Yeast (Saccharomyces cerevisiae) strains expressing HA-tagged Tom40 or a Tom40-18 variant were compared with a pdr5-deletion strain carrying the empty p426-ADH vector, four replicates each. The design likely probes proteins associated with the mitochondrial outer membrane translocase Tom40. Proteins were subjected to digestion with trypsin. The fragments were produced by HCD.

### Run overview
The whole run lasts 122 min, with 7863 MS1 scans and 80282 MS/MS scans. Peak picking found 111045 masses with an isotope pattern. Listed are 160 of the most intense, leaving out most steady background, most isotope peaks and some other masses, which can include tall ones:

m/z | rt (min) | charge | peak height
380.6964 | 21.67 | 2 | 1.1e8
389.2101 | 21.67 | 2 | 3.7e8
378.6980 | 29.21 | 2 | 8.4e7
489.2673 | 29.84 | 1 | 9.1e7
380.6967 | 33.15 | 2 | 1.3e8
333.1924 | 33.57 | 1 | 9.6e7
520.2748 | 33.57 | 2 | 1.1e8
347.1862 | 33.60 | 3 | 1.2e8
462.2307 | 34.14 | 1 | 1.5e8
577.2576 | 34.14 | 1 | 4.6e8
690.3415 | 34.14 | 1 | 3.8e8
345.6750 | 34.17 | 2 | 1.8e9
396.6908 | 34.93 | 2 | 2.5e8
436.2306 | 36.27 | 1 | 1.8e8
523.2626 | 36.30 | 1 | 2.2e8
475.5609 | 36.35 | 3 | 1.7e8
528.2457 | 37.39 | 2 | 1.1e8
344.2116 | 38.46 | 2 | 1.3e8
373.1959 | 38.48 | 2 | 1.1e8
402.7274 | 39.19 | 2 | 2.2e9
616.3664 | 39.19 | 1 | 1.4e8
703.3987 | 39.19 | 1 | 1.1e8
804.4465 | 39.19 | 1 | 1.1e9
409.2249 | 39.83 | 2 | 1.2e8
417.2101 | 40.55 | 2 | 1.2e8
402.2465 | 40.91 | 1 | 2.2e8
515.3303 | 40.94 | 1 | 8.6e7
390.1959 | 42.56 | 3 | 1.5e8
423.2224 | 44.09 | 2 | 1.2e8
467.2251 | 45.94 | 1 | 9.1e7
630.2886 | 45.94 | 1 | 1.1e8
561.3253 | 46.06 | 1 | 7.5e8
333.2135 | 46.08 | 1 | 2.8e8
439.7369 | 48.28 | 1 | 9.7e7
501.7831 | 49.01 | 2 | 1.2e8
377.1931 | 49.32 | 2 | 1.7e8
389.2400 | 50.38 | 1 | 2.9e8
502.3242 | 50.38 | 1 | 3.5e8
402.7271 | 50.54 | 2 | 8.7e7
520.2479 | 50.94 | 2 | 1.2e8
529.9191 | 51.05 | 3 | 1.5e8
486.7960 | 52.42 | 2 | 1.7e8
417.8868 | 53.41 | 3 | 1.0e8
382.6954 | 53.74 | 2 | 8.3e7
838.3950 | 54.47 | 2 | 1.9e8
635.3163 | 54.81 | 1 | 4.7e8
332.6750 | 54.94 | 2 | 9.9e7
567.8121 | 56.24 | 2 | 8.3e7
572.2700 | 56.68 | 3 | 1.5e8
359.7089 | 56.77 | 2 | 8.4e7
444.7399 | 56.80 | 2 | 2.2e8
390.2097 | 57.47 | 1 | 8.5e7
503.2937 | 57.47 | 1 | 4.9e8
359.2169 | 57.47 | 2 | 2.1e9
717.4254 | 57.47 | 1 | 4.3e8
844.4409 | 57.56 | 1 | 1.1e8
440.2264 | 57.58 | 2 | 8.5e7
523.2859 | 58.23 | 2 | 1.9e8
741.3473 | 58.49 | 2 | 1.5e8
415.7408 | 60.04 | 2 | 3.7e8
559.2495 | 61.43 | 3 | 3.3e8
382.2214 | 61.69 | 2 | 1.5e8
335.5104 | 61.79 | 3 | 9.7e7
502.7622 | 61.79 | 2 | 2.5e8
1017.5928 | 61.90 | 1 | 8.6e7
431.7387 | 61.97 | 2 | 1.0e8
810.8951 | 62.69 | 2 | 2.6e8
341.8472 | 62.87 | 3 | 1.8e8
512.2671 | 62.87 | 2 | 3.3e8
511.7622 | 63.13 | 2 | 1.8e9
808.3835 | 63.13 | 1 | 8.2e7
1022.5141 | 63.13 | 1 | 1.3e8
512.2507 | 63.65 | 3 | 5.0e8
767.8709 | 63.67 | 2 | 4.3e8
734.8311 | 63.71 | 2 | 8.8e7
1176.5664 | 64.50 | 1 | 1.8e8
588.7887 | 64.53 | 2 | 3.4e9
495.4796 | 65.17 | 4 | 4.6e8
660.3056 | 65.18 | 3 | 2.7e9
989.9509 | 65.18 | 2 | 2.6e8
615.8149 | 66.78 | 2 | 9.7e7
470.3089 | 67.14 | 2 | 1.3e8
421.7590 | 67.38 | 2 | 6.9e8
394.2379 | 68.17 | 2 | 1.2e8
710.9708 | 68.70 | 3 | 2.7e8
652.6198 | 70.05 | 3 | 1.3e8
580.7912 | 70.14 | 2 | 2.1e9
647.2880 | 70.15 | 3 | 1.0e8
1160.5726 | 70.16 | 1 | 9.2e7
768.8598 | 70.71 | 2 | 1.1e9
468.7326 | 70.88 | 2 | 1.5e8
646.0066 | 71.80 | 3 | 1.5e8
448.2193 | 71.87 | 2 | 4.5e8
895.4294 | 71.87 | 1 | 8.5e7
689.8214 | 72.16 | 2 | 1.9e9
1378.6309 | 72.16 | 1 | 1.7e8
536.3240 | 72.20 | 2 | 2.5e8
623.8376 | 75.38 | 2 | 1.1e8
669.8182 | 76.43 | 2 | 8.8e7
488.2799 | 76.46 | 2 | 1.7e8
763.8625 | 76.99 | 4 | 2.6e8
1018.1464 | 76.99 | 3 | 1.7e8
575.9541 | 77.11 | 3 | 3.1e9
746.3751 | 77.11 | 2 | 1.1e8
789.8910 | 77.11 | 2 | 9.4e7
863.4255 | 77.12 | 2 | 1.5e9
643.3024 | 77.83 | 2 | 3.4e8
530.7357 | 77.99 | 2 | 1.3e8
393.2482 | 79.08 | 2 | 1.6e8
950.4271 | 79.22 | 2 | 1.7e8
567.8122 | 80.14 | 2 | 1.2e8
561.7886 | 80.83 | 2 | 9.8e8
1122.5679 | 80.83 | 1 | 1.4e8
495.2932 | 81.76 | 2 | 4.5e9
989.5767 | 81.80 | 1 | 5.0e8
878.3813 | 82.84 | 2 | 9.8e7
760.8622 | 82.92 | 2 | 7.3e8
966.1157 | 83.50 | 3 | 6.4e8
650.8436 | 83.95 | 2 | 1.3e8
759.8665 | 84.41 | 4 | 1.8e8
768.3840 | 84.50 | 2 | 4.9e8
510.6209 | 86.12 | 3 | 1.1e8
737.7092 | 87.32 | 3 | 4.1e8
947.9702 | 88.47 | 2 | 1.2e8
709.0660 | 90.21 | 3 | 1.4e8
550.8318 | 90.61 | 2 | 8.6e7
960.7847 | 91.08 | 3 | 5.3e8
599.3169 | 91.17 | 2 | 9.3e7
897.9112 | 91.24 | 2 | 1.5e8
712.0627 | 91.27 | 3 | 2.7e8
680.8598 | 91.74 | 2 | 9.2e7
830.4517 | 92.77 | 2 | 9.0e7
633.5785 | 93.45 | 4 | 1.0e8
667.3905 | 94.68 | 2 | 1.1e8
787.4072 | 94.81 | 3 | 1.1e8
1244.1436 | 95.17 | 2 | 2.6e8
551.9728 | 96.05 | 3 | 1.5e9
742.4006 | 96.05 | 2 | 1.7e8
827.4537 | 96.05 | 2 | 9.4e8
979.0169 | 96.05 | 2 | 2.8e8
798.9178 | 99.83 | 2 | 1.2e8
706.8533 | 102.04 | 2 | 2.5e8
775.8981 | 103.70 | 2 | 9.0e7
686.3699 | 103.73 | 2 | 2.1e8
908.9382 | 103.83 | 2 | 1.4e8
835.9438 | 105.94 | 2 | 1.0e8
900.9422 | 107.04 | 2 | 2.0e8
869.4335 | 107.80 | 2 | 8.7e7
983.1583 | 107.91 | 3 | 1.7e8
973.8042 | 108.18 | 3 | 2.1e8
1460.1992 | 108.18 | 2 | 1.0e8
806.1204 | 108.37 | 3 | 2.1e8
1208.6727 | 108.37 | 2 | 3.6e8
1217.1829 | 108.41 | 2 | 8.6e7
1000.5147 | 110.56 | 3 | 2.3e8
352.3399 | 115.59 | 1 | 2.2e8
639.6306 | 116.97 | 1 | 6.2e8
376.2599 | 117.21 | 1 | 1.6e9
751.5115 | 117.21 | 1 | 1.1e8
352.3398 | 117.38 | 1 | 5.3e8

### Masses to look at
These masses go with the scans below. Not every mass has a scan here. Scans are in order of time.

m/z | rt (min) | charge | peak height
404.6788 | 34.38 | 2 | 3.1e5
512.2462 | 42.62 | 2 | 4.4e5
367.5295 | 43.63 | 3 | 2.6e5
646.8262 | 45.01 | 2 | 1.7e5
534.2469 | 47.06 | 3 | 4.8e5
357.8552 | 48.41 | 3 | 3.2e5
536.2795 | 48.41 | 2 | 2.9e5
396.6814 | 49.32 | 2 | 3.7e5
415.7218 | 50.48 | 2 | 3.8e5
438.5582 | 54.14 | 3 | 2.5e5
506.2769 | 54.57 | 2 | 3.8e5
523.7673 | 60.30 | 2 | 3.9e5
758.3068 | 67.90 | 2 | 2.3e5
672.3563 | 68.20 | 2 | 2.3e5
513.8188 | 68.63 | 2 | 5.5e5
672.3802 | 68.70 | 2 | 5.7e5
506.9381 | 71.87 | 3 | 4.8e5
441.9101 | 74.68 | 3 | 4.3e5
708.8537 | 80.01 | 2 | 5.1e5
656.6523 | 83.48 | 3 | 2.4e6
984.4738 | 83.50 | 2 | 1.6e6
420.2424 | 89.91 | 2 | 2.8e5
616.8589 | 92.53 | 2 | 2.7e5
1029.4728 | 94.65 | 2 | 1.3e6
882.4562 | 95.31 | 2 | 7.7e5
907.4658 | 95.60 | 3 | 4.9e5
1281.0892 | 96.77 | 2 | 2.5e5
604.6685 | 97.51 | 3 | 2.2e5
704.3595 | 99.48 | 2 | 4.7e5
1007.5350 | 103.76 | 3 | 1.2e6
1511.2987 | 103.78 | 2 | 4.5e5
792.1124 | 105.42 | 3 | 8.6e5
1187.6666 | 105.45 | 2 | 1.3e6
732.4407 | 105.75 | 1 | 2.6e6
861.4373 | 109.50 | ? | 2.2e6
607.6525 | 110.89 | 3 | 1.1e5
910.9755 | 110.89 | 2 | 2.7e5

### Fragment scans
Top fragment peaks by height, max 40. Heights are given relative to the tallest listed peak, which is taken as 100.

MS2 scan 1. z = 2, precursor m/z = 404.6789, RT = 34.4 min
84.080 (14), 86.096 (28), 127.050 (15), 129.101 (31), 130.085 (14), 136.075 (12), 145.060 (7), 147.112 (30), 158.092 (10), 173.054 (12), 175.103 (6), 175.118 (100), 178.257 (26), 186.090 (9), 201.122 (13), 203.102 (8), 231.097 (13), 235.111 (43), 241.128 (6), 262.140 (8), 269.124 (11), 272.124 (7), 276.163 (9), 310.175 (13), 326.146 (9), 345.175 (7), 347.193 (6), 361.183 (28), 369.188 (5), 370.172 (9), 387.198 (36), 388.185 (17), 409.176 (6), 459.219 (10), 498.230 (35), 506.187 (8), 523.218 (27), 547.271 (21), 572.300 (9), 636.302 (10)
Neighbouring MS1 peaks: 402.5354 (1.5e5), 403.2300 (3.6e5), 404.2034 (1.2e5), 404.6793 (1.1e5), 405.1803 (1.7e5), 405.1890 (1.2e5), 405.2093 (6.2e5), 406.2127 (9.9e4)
ID: GDLNM[Oxidation]DK
Estimated probability: 99%
Fragment assignments: K-NH3 immonium (84.080), L/I immonium (86.096), y1-H2O (129.101), y1-NH3 (130.085), a2 (145.060), y1 (147.112), b2 (173.054), y2 (262.140), y3-CH4SO (345.175), y3 (409.176), y4-CH4SO (459.219), y4-NH3 (506.187), y4 (523.218), y5-CH4SO (572.300), y5 (636.302)

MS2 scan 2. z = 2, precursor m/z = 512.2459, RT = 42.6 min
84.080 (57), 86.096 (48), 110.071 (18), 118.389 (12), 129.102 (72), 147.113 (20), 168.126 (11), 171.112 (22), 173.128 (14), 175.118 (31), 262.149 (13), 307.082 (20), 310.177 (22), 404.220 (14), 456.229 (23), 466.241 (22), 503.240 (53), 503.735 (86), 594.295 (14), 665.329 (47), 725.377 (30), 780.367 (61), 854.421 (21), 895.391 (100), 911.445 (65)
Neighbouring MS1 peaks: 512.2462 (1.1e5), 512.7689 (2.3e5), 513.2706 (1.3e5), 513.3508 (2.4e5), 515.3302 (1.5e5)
ID: KDDAQGFSR
Estimated probability: 99%
Fragment assignments: K-NH3 immonium (84.080), y1 (175.118), y2 (262.149), y4 (466.241), precursor-H2O++ (503.240), precursor-NH3++ (503.735), y5 (594.295), y6 (665.329), y7 (780.367), y8 (895.391)

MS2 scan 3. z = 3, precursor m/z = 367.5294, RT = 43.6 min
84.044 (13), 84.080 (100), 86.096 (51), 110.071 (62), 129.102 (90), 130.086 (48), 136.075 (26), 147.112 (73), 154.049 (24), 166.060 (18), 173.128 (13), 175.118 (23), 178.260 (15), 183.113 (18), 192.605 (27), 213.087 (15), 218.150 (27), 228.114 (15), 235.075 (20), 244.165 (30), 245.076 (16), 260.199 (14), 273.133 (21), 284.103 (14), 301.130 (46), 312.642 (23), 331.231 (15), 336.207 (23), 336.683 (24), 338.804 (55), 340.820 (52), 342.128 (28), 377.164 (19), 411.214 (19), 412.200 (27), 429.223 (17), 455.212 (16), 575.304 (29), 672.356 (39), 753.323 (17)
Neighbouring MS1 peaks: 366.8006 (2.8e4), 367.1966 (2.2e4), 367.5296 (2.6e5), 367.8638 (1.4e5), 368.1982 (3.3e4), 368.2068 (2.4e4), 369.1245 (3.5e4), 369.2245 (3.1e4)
ID: KYHPDELAK
Estimated probability: 99%
Fragment assignments: E-H2O immonium (84.044), K-NH3 immonium (84.080), L/I immonium (86.096), H immonium (110.071), y1-H2O (129.102), y1-NH3 (130.086), Y immonium (136.075), y1 (147.112), internal PD (213.087), y2 (218.150), internal DE (245.076), internal YH-CO (273.133), internal YH (301.130), b5-NH3++ (312.642), y3 (331.231), y6++ (336.683), internal PDE (342.128), b6-NH3++ (377.164), b3-H2O (411.214), b3-NH3 (412.200), b3 (429.223), internal PDEL (455.212), y5 (575.304), y6 (672.356), b6-NH3 (753.323)

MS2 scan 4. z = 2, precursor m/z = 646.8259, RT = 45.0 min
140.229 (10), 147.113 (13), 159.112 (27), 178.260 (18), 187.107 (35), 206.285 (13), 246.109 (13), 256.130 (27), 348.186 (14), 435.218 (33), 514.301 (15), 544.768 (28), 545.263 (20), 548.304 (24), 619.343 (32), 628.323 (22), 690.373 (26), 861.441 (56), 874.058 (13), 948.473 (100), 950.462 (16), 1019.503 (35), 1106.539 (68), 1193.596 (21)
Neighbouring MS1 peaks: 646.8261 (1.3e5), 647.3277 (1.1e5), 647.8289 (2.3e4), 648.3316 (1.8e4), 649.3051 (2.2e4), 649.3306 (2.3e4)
ID: VSSASGNAALSSNK
Estimated probability: 99%
Fragment assignments: y1 (147.113), a2 (159.112), b2 (187.107), internal SSA (246.109), b3-H2O (256.130), y3 (348.186), y4 (435.218), y12-H2O++ (544.768), y12-NH3++ (545.263), y5 (548.304), y6 (619.343), y7 (690.373), y9 (861.441), y10 (948.473), y11 (1019.503), y12 (1106.539)

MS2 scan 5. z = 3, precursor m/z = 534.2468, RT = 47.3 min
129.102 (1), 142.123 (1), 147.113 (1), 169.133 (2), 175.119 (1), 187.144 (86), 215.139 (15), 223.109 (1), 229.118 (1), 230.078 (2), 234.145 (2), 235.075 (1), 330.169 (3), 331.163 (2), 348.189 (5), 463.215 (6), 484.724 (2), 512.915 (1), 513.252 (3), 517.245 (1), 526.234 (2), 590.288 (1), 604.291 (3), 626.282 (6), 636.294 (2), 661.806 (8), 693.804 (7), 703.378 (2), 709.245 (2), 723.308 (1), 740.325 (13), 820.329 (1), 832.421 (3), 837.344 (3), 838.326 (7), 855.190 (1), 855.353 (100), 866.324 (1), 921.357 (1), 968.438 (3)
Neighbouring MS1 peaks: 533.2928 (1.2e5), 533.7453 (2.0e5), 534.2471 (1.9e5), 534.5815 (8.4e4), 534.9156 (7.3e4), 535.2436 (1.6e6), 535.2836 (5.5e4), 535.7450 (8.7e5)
ID: TIDKEYDM[Oxidation]EERR
Estimated probability: 90%
Fragment assignments: y1 (175.119), a2 (187.144), b2 (215.139), b3 (330.169), precursor-CH4SO+++ (512.915), precursor-CH4SO+++ M+1 (513.252), y9-CH4SO++ (604.291), y9++ (636.294), y10-CH4SO++ (661.806), y10++ (693.804)
Probable co-eluting peptide: TIDNYDNSK (2+), giving y1 (147.113), y2 (234.145), y3 (348.189), y4 (463.215), y5 (626.282), y6 (740.325), y7 (855.353), y8 (968.438)

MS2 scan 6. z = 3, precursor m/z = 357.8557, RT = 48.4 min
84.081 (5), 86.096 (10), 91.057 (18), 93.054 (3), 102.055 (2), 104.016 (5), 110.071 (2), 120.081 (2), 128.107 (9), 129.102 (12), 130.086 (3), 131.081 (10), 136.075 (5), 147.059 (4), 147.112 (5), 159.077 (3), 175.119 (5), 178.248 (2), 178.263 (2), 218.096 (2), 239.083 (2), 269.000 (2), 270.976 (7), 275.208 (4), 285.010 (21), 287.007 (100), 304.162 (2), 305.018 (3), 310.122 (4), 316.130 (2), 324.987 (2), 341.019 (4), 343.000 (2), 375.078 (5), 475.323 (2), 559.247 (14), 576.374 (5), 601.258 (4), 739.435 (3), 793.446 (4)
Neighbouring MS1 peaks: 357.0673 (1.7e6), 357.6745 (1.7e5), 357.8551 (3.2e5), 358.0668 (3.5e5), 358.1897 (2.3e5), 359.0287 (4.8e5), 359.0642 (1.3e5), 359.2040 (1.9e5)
ID: SAC[+71.0371]YTSLKK
Estimated probability: 90%
Fragment assignments: K-NH3 immonium (84.081), L/I immonium (86.096), y1-H2O (129.102), y1-NH3 (130.086), a2 (131.081), Y immonium (136.075), y1 (147.112), b2 (159.077), y2 (275.208), y4 (475.323), y5 (576.374), y6 (739.435)

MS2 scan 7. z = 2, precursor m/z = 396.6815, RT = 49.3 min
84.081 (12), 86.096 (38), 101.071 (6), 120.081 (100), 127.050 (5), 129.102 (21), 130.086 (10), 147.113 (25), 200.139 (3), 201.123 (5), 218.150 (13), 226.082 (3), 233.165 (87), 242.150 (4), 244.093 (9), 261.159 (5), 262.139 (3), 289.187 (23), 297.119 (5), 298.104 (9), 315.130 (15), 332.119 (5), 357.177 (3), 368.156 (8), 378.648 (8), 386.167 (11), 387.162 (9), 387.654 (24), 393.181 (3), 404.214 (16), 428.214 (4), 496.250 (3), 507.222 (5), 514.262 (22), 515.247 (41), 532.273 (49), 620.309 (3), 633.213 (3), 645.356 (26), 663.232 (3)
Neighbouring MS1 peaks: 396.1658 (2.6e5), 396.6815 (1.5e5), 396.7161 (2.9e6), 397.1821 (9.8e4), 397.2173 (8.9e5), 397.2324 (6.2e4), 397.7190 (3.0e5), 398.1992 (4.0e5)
Relative to scan 1, the neutral mass is about 15.99 Da lighter. The peaks in common include that scan's y1 and y2. Shifted by that mass: scan 1's y3 to 393.181, y4 to 507.222, y5 to 620.309.
ID: GDLNMDK
Estimated probability: 90%
Fragment assignments: K-NH3 immonium (84.081), L/I immonium (86.096), y1-H2O (129.102), y1-NH3 (130.086), y1 (147.113), y2 (262.139), y3 (393.181), y4 (507.222), y5 (620.309)

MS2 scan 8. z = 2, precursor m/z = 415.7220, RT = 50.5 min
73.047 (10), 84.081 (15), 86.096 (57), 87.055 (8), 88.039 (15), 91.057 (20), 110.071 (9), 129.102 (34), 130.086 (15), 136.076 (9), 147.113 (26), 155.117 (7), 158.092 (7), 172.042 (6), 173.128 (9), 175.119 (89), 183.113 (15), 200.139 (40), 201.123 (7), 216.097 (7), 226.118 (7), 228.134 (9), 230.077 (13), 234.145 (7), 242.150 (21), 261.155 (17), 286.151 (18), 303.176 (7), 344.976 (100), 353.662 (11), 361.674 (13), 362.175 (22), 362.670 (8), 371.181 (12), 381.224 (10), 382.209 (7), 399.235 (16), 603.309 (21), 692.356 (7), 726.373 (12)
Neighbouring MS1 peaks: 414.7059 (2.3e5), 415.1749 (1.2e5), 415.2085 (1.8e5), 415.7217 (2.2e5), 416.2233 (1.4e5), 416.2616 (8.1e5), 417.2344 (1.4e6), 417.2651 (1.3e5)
ID: NLDNINK
Estimated probability: 85%
Fragment assignments: K-NH3 immonium (84.081), L/I immonium (86.096), a1 (87.055), D immonium (88.039), y1-H2O (129.102), y1-NH3 (130.086), y1 (147.113), a2 (200.139), b2 (228.134), y2 (261.155), y5 (603.309)

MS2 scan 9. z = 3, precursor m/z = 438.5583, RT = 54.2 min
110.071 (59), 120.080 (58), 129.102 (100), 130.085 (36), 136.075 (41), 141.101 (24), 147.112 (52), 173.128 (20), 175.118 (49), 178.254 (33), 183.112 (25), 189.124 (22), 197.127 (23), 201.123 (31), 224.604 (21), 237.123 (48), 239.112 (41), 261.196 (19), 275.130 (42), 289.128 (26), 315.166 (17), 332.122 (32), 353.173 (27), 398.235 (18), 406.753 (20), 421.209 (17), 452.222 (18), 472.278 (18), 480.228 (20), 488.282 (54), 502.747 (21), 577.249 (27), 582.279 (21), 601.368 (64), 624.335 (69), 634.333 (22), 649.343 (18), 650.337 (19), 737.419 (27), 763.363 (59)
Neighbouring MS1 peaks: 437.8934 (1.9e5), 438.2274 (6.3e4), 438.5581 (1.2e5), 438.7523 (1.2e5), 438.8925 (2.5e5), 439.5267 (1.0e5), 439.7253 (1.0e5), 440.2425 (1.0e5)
ID: THNSHLSLNYK
Estimated probability: 99%
Fragment assignments: H immonium (110.071), y1-H2O (129.102), y1-NH3 (130.085), Y immonium (136.075), y1 (147.112), b2 (239.112), b5++ (289.128), internal SLN (315.166), internal NSHL (452.222), b9++ (502.747), b5 (577.249), y5 (624.335), y6 (737.419)

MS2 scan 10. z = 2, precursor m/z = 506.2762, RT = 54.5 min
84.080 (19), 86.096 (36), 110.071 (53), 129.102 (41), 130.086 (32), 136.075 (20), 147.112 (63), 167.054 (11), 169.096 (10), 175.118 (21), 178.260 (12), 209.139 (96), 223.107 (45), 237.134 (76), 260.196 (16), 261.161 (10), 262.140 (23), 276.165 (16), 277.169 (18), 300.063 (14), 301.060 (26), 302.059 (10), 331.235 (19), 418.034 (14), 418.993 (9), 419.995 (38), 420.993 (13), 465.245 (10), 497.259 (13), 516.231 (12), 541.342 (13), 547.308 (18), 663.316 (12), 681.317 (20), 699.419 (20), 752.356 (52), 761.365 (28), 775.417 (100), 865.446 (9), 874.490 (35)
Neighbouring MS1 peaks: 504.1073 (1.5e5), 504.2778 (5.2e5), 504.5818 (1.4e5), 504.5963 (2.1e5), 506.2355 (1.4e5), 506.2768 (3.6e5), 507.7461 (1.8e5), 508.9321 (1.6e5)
ID: HVLDSEAIK
Estimated probability: 99%
Fragment assignments: K-NH3 immonium (84.080), L/I immonium (86.096), H immonium (110.071), y1-H2O (129.102), y1-NH3 (130.086), y1 (147.112), a2 (209.139), b2 (237.134), y2 (260.196), y3 (331.235), b4 (465.245), y5 (547.308), b6 (681.317), b7 (752.356), y7 (775.417), b8 (865.446), y8 (874.490)

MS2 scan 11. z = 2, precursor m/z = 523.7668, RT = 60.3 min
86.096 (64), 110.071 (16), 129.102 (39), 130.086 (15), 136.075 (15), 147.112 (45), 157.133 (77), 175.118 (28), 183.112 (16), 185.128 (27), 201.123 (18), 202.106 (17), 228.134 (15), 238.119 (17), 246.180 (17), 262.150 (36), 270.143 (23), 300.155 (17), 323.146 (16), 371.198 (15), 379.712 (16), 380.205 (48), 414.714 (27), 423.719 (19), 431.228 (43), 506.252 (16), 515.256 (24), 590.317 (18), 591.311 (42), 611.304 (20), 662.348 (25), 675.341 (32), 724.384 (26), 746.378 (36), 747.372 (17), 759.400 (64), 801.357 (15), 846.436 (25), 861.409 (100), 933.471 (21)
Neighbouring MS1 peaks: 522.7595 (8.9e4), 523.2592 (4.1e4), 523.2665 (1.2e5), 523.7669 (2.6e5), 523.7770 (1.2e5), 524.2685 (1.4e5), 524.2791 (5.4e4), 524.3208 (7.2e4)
ID: ANHLSDYVK
Estimated probability: 99%
Fragment assignments: L/I immonium (86.096), H immonium (110.071), y1-H2O (129.102), y1-NH3 (130.086), Y immonium (136.075), y1 (147.112), y2 (246.180), b3 (323.146), y7++ (431.228), y4-H2O (506.252), precursor-NH3++ (515.256), y5 (611.304), y6 (724.384), b7 (801.357)
Probable co-eluting peptide: ALDASNAIDR (2+), giving y1 (175.118), b2 (185.128), b3 (300.155), y6 (675.341), y7 (746.378), y8 (861.409)

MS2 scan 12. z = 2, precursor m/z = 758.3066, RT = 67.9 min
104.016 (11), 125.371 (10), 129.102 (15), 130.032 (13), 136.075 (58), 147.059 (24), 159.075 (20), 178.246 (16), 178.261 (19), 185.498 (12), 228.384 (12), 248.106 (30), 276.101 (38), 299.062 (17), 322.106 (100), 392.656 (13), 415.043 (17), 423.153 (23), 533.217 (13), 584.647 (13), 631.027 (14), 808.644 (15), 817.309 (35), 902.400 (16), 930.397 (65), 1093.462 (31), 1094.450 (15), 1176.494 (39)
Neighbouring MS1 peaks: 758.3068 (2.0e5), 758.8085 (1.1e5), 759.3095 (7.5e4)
ID: ADYESHNLYTC[+71.0371]E
Estimated probability: 80%
Fragment assignments: Y immonium (136.075), a2 (159.075), internal TC[+71.0371]-CO (248.106), internal TC[+71.0371] (276.101), y2 (322.106), y3 (423.153), b7 (817.309), a8 (902.400), b8 (930.397), b9 (1093.462), b10-H2O (1176.494)

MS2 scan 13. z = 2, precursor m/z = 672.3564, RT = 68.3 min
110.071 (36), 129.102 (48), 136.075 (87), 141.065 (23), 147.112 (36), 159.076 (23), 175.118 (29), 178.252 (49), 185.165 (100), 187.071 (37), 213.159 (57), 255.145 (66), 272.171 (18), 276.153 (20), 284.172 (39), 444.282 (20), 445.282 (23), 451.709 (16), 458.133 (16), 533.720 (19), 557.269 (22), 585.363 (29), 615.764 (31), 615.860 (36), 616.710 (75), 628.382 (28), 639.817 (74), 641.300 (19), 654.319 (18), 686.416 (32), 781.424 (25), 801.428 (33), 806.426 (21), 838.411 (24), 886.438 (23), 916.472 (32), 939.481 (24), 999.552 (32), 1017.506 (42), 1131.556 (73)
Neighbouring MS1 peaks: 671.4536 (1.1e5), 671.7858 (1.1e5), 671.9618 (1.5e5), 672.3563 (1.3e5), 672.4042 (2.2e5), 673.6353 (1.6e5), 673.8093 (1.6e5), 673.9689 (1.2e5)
ID: VLNTDDTPVIEK
Estimated probability: 99%
Fragment assignments: y1-H2O (129.102), y1 (147.112), a2 (185.165), b2 (213.159), y2 (276.153), y10-H2O++ (557.269), y5 (585.363), y6 (686.416), y7 (801.428), y8 (916.472), y9 (1017.506), y10 (1131.556)

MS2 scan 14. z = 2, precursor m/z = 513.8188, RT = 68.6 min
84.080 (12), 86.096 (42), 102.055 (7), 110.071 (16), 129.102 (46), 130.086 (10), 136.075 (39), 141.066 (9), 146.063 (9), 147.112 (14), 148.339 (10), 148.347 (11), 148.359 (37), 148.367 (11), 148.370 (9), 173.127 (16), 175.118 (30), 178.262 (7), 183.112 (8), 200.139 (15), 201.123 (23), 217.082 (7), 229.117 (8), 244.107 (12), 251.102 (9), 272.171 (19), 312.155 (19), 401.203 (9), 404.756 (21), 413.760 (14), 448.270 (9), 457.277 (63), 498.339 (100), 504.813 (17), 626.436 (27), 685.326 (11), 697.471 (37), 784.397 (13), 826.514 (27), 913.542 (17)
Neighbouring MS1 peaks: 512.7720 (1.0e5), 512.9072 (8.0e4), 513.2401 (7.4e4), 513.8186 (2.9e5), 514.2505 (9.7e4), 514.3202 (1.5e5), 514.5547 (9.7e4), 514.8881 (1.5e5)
ID: LSEAKPLIR
Estimated probability: 99%
Fragment assignments: K-NH3 immonium (84.080), L/I immonium (86.096), E immonium (102.055), a2 (173.127), y1 (175.118), b2-H2O (183.112), internal AK (200.139), b2 (201.123), internal SE (217.082), b3-H2O (312.155), b4 (401.203), y7-H2O++ (404.756), y7++ (413.760), y8-H2O++ (448.270), y8++ (457.277), y4 (498.339), precursor-H2O++ (504.813), y5 (626.436), y6 (697.471), y7 (826.514), y8 (913.542)

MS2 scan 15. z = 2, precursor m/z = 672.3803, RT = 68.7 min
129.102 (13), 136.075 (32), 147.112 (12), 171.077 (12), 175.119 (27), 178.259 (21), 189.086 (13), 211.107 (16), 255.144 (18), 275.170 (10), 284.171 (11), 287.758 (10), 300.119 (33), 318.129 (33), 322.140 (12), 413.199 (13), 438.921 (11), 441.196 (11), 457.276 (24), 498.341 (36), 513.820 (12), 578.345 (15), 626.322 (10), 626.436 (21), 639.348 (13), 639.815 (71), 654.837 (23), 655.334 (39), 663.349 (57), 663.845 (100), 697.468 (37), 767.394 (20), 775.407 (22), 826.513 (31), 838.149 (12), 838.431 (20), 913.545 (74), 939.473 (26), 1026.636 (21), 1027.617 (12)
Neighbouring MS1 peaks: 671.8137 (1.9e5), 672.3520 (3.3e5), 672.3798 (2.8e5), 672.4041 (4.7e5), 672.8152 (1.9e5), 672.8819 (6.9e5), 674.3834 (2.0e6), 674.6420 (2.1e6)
Against scan 14, this peptide measures about 317.12 Da heavier. Shared peaks include that scan's y1, y4, y5, y6, y7, y8 and y8++.
ID: TSELSEAKPLIR
Estimated probability: 99%
Fragment assignments: b2-H2O (171.077), y1 (175.119), b2 (189.086), b3-H2O (300.119), b3 (318.129), b4-H2O (413.199), y8++ (457.276), y4 (498.341), y9++ (513.820), y10++ (578.345), y5 (626.436), y6 (697.468), y7 (826.513), y8 (913.545), y9 (1026.636)

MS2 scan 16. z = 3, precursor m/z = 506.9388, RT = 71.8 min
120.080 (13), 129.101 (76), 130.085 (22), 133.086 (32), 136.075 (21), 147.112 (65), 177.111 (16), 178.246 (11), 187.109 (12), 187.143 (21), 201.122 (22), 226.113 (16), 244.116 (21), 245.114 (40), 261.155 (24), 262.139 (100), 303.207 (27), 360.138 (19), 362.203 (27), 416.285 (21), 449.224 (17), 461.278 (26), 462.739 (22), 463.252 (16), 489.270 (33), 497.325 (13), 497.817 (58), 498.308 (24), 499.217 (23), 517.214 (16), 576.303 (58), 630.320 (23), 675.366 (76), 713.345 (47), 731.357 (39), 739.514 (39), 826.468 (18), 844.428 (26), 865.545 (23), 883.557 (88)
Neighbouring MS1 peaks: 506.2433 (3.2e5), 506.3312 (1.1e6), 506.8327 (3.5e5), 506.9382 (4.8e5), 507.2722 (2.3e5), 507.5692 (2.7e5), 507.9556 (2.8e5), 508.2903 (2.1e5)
ID: KGDESITIVDVTNK
Estimated probability: 99%
Fragment assignments: y1-H2O (129.101), y1-NH3 (130.085), y1 (147.112), y2 (261.155), y3 (362.203), y4 (461.278), b9-H2O++ (463.252), b5-H2O (499.217), y5 (576.303), b6 (630.320), y6 (675.366), b7-H2O (713.345), b7 (731.357), b8 (844.428)

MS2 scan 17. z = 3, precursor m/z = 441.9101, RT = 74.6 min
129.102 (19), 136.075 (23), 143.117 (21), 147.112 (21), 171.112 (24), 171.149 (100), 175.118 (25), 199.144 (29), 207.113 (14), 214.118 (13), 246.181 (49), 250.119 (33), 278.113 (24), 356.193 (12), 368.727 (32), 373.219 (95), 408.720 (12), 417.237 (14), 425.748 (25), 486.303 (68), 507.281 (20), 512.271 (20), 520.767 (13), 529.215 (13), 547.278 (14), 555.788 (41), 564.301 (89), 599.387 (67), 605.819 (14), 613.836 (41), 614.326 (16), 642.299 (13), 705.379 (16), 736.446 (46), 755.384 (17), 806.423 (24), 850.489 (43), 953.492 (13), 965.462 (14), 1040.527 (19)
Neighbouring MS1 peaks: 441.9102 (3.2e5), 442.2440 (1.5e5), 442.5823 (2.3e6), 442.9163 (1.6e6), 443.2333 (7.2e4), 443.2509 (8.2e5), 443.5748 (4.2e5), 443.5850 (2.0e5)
ID: IGLSFTTDKDVK
Estimated probability: 99%
Fragment assignments: y1-H2O (129.102), a2 (143.117), y1 (147.112), b2 (171.112), y2 (246.181), y9++ (520.767), y11++ (605.819), y6 (705.379), y7 (806.423), y8 (953.492), y9 (1040.527)

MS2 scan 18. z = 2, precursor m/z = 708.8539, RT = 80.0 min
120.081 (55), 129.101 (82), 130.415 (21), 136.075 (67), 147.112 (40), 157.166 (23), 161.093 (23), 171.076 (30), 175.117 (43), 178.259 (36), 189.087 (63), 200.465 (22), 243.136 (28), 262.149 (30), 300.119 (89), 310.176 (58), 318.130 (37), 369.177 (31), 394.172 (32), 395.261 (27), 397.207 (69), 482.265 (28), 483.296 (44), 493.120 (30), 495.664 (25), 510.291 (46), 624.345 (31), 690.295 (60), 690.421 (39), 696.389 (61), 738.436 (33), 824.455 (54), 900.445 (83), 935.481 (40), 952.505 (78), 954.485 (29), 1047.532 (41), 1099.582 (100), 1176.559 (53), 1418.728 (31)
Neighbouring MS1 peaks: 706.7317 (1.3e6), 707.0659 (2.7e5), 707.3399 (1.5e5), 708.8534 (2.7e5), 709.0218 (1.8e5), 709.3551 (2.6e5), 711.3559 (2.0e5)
ID: TSEFQQSVLSYK
Estimated probability: 99%
Fragment assignments: F immonium (120.081), y1-H2O (129.101), Y immonium (136.075), y1 (147.112), a2 (161.093), b2-H2O (171.076), b2 (189.087), b3-H2O (300.119), y2 (310.176), b3 (318.130), y3 (397.207), y4 (510.291), y6 (696.389), y7 (824.455), y8-NH3 (935.481), y8 (952.505), y9 (1099.582)

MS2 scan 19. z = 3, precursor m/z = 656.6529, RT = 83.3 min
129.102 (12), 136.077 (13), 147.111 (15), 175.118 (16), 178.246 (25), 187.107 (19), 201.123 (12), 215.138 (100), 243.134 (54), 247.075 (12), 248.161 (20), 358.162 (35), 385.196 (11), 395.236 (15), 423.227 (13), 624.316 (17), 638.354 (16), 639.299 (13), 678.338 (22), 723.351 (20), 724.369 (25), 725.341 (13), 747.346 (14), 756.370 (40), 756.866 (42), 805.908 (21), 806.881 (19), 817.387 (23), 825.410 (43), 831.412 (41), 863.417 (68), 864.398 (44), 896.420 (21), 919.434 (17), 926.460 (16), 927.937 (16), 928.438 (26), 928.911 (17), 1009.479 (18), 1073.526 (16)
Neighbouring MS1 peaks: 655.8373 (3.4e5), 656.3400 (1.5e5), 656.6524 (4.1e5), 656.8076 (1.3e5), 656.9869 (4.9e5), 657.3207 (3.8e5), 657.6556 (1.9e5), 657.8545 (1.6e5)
ID: LEDVSITHM[Oxidation]TFGPEFTK
Estimated probability: 99%
Fragment assignments: y1-H2O (129.102), y1 (147.111), internal VS (187.107), internal SI (201.123), a2 (215.138), b2 (243.134), y2 (248.161), b3 (358.162), y3 (395.236), y6 (678.338), y13-CH4SO++ (724.369), y13-H2O++ (747.346), y13++ (756.370), y13++ M+1 (756.866), y14++ (805.908), y7 (825.410), y15-CH4SO++ (831.412), y15++ (863.417), y16-NH3++ (919.434), y8 (926.460), y16++ (927.937), y16++ M+1 (928.438)

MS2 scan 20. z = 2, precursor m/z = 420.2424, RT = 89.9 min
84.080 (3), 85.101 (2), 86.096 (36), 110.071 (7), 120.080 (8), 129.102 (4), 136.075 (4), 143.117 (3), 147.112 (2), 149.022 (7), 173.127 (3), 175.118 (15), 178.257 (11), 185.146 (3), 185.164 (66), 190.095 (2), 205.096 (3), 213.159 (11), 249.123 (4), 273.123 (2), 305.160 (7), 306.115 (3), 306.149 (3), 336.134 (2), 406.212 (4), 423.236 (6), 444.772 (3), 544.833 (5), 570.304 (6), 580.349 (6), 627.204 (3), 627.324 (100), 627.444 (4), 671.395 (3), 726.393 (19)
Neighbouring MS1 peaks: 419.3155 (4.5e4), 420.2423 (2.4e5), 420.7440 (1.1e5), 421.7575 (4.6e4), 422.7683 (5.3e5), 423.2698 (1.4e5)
ID: LVGFTFR
Estimated probability: 98%
Fragment assignments: L/I immonium (86.096), F immonium (120.080), y1 (175.118), a2 (185.164), internal GF (205.096), b2 (213.159), internal FT (249.123), y2-NH3 (305.160), y3-NH3 (406.212), y3 (423.236), y4 (570.304), y5 (627.324), y6 (726.393)

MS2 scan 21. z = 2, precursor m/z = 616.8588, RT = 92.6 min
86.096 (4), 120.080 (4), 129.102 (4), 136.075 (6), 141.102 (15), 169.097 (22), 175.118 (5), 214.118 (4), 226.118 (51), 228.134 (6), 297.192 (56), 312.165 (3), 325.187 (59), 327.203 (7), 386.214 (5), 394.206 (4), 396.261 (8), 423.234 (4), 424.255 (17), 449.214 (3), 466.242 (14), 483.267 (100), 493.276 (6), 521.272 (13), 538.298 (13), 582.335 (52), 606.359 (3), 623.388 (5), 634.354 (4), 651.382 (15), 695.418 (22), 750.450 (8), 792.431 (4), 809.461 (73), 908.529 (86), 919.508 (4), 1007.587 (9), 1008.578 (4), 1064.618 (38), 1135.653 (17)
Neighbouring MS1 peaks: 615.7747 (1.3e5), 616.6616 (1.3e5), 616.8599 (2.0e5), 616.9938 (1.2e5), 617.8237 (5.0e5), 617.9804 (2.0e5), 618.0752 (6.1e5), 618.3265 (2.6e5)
ID: PAGVVNIVPGPGR
Estimated probability: 99%
Fragment assignments: L/I immonium (86.096), a2 (141.102), b2 (169.097), y1 (175.118), internal VN (214.118), b3 (226.118), internal NI (228.134), a4 (297.192), y3-NH3 (312.165), b4 (325.187), internal VNI (327.203), y4 (386.214), a5 (396.261), b5 (424.255), y5-NH3 (466.242), y5 (483.267), b6-NH3 (521.272), b6 (538.298), y6 (582.335), a7 (623.388), b7-NH3 (634.354), b7 (651.382), y7 (695.418), b8 (750.450), y8-NH3 (792.431), y8 (809.461), y9 (908.529), y11 (1064.618), y12 (1135.653)

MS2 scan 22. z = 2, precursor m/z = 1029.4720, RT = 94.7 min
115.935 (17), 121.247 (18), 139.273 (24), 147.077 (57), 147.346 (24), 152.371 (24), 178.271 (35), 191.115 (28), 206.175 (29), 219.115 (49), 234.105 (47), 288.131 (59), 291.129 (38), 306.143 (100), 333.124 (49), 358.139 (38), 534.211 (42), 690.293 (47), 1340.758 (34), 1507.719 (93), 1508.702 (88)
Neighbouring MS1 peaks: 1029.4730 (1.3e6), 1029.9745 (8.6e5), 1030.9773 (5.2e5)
ID: AFSMNPAFQTSHTFSIGSQ
Estimated probability: 90%
Fragment assignments: y1 (147.077), a2 (191.115), b2 (219.115), y2 (234.105), b3-H2O (288.131), y3 (291.129), b3 (306.143), internal SMN (333.124), b5-NH3 (534.211), y14 (1507.719)

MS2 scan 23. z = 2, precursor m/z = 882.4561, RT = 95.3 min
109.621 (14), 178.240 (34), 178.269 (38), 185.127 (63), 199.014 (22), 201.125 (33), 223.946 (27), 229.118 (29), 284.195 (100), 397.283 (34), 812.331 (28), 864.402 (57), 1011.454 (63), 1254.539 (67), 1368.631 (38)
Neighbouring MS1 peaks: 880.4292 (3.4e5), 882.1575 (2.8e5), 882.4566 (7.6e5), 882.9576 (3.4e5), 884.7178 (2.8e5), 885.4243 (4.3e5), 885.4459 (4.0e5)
ID: IAVILNEFGDSSEIEK
Estimated probability: 90%
Fragment assignments: b2 (185.127), b3 (284.195), b4 (397.283), y8 (864.402), y9 (1011.454), y11 (1254.539)

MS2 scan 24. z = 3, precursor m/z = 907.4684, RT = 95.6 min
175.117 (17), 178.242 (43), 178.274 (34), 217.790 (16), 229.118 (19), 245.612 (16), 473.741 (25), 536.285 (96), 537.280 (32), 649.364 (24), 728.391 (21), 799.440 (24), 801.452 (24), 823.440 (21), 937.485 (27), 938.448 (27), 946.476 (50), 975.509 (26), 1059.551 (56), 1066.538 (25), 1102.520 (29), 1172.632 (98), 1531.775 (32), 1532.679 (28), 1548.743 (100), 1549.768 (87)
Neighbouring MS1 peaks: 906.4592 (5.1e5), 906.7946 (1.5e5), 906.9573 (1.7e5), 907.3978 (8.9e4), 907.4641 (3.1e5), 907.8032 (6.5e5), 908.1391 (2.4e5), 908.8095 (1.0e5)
ID: LRDTLEAM[Oxidation]LLPASLNENSSIPYTR
Estimated probability: 90%
Fragment assignments: y1 (175.117), b8++ (473.741), y4 (536.285), y5 (649.364), b6 (728.391), b7 (799.440), y7 (823.440), y8 (937.485), b8 (946.476), b9 (1059.551), b10 (1172.632), y14 (1548.743)

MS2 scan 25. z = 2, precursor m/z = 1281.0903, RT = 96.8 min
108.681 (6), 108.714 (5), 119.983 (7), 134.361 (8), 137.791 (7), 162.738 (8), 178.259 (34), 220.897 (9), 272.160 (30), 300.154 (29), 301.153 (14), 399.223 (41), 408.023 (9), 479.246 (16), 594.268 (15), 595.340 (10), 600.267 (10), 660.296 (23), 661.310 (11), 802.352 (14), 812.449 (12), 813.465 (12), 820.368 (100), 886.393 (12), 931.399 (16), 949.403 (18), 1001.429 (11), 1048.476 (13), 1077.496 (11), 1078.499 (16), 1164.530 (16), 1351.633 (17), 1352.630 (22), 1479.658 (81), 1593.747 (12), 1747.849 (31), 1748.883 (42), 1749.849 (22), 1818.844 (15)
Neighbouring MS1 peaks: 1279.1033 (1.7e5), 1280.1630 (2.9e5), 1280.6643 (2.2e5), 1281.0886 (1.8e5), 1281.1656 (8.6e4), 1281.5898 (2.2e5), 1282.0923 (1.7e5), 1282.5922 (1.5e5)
ID: STVSNEFGFIPGNYVEPEN[Deamidated]GSTSK
Estimated probability: 90%
Fragment assignments: y5 (479.246), y6 (594.268), b6-H2O (600.267), internal PGNYVE (660.296), y8-H2O (802.352), y8 (820.368), y9-H2O (931.399), y9 (949.403), y10 (1048.476), y14 (1479.658)

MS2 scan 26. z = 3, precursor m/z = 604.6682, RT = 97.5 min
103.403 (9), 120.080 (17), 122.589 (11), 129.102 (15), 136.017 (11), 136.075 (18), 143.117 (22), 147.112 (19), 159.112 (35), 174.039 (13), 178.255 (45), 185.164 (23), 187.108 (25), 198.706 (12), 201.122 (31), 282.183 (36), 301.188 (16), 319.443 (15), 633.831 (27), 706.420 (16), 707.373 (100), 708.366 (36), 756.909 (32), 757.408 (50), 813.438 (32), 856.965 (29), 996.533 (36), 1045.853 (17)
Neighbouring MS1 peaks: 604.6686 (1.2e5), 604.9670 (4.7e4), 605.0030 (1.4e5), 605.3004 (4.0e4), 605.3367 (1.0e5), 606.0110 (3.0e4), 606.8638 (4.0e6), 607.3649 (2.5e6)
ID: VSLVFGNVHEEDILLK
Estimated probability: 90%
Fragment assignments: F immonium (120.080), y1-H2O (129.102), y1 (147.112), a2 (159.112), b2 (187.108), internal SL (201.122), b3-H2O (282.183), y11++ (633.831), y12++ (707.373), y13++ (756.909), y13++ M+1 (757.408), y14++ (813.438), y15++ (856.965), y8 (996.533)

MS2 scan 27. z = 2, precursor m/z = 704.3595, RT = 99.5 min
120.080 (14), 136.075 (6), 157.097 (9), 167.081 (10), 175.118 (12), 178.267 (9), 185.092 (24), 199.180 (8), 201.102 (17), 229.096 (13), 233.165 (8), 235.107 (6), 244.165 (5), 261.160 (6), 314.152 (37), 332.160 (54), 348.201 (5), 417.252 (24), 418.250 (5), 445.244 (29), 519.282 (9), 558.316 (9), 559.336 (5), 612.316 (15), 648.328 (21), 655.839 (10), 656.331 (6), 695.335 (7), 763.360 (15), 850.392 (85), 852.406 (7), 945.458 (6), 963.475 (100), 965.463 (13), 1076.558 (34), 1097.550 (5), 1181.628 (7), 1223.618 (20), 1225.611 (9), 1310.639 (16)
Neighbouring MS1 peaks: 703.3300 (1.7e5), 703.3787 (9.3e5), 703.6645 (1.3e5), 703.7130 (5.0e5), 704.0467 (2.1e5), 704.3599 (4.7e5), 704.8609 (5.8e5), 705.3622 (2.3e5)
ID: PSFILSDESKER
Estimated probability: 99%
Fragment assignments: F immonium (120.080), a2 (157.097), b2-H2O (167.081), y1 (175.118), b2 (185.092), internal FI-CO (233.165), internal SF (235.107), internal FI (261.160), b3-H2O (314.152), b3 (332.160), a4 (417.252), b4 (445.244), y4 (519.282), y10++ (612.316), y5 (648.328), y11++ (655.839), y6 (763.360), y7 (850.392), y8-H2O (945.458), y8 (963.475), y9 (1076.558), y10 (1223.618), y11 (1310.639)

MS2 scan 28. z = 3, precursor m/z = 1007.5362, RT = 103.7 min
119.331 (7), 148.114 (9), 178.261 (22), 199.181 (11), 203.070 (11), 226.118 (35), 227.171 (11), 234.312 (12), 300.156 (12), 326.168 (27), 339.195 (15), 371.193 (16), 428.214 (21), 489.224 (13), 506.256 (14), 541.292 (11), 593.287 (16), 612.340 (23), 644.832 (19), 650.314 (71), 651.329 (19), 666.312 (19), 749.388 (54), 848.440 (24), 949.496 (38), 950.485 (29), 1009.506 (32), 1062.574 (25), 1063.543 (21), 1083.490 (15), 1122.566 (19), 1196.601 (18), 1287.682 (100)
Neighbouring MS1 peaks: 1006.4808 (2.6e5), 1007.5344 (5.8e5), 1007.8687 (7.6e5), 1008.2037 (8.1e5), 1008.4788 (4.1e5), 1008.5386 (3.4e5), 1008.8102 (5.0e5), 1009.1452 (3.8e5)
ID: LQDALAPLGGGSQSPIDLPQITVVGSQSSGK
Estimated probability: 90%
Fragment assignments: internal PQ (226.118), internal DAL (300.156), internal PID (326.168), internal DALA (371.193), b4 (428.214), y5-NH3 (489.224), y5 (506.256), b5 (541.292), y6 (593.287), b6 (612.340), y7 (650.314), y8 (749.388), y9 (848.440), y10 (949.496), y11 (1062.574), b12-NH3 (1063.543), y25-NH3++ (1196.601), y13 (1287.682)

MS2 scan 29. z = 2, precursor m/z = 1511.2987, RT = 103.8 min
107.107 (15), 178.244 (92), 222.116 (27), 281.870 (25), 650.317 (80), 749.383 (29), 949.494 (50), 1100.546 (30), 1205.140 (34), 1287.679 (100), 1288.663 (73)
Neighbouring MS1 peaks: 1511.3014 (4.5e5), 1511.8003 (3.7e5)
ID: LQDALAPLGGGSQSPIDLPQITVVGSQSSGK selected as M+1
Estimated probability: 60%
Fragment assignments: y7 (650.317), y8 (749.383), y10 (949.494), y25++ (1205.140), y13 (1287.679), y27-NH3++ (1288.663)

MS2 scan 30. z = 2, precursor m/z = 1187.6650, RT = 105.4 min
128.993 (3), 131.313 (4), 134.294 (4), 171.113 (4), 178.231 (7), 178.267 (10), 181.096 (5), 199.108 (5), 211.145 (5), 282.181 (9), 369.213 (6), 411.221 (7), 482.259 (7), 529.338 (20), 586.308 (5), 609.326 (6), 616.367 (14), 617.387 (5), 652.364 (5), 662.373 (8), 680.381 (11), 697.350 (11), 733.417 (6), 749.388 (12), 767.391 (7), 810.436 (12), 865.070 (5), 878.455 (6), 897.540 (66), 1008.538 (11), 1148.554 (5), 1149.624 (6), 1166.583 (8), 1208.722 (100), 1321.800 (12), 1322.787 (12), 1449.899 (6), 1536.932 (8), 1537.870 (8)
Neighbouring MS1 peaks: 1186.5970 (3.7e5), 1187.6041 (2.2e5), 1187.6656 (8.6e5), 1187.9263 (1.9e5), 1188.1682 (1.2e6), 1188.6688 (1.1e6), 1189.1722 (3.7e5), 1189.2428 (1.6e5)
ID: SAPTPLAEASQIPTIPALSPLTAK
Estimated probability: 90%
Fragment assignments: internal PT-CO (171.113), internal PT-H2O (181.096), internal PT (199.108), internal PL (211.145), internal PLA (282.181), internal PALS (369.213), internal PLAE (411.221), internal PLAEA (482.259), y5 (529.338), internal PTPLAE (609.326), y6 (616.367), b8-H2O (749.388), b8 (767.391), y9 (897.540), b12 (1166.583), y12 (1208.722), y13 (1321.800)

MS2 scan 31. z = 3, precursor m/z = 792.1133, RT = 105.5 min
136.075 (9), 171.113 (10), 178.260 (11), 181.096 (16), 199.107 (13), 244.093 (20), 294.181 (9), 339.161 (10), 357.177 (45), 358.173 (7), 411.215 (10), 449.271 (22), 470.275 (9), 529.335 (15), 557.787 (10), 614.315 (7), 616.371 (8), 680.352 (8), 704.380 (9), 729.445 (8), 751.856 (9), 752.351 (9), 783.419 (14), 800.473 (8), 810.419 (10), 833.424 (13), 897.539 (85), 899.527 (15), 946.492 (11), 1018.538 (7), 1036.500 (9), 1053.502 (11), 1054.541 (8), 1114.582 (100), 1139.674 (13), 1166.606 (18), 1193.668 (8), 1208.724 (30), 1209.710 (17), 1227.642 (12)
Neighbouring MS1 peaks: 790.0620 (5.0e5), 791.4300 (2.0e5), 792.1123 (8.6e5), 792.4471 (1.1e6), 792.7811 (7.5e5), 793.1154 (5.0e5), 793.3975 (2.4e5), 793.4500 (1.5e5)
Same neutral mass as scan 30, at another charge and at about the same time. Recurring here: that scan's b12, y5, y6, y9 and y12.
ID: SAPTPLAEASQIPTIPALSPLTAK
Estimated probability: 90%
Fragment assignments: internal PT-CO (171.113), internal PT-H2O (181.096), internal PT (199.107), b4-H2O (339.161), b4 (357.177), y9++ (449.271), y5 (529.335), y6 (616.371), y7 (729.445), y8 (800.473), y9 (897.539), b11-NH3 (1036.500), b11 (1053.502), b12 (1166.606), y12 (1208.724)

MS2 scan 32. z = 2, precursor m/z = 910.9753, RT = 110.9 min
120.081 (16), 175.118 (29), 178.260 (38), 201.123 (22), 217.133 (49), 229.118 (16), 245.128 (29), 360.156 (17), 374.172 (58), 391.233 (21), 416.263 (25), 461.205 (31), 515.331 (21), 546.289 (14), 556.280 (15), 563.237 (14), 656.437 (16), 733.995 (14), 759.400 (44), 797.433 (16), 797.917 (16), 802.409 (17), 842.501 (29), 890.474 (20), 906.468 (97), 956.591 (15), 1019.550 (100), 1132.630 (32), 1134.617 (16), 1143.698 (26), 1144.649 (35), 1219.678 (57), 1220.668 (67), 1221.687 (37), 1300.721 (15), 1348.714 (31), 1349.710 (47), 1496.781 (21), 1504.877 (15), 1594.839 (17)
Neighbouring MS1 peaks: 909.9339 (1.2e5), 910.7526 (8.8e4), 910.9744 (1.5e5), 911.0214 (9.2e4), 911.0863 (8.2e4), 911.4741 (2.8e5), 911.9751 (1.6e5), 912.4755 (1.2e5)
ID: IDPFESLLFEDVLQR
Estimated probability: 99%
Fragment assignments: F immonium (120.081), y1 (175.118), a2 (201.123), internal PF-CO (217.133), b2 (229.118), internal PF (245.128), internal DPF (360.156), internal PFE (374.172), y3 (416.263), internal PFES (461.205), y4 (515.331), y6 (759.400), b7 (802.409), y7 (906.468), y8 (1019.550), y9 (1132.630), y10 (1219.678), y11 (1348.714), y11 M+1 (1349.710)

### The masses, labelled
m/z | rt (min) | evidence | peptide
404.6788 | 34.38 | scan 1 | GDLNM[Oxidation]DK
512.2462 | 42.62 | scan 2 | KDDAQGFSR
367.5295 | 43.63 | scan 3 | KYHPDELAK
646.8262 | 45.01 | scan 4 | VSSASGNAALSSNK
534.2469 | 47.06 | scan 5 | TIDKEYDM[Oxidation]EERR
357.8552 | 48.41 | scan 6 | SAC[+71.0371]YTSLKK
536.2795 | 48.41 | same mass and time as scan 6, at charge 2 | SAC[+71.0371]YTSLKK
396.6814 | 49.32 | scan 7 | GDLNMDK
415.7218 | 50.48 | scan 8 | NLDNINK
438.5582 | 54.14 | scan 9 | THNSHLSLNYK
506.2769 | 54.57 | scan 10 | HVLDSEAIK
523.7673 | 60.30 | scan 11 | ANHLSDYVK
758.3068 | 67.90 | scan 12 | ADYESHNLYTC[+71.0371]E (uncertain)
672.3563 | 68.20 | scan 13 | VLNTDDTPVIEK
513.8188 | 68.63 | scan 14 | LSEAKPLIR
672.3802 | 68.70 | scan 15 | TSELSEAKPLIR
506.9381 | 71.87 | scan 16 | KGDESITIVDVTNK
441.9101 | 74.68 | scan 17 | IGLSFTTDKDVK
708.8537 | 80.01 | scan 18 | TSEFQQSVLSYK
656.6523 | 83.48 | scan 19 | LEDVSITHM[Oxidation]TFGPEFTK
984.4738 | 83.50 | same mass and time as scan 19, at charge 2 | LEDVSITHM[Oxidation]TFGPEFTK
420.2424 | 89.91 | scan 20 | LVGFTFR
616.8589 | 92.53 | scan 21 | PAGVVNIVPGPGR
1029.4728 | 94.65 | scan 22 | AFSMNPAFQTSHTFSIGSQ
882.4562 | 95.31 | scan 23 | IAVILNEFGDSSEIEK
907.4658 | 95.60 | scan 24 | LRDTLEAM[Oxidation]LLPASLNENSSIPYTR
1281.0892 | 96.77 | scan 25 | STVSNEFGFIPGNYVEPEN[Deamidated]GSTSK
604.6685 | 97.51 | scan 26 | VSLVFGNVHEEDILLK
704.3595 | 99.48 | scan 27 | PSFILSDESKER
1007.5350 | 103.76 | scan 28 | LQDALAPLGGGSQSPIDLPQITVVGSQSSGK
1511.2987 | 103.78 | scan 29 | LQDALAPLGGGSQSPIDLPQITVVGSQSSGK selected as M+1 (uncertain)
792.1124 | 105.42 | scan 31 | SAPTPLAEASQIPTIPALSPLTAK
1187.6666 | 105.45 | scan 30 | SAPTPLAEASQIPTIPALSPLTAK
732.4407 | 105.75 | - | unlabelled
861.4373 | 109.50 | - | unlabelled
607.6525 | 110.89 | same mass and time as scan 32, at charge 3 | IDPFESLLFEDVLQR
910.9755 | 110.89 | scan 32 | IDPFESLLFEDVLQR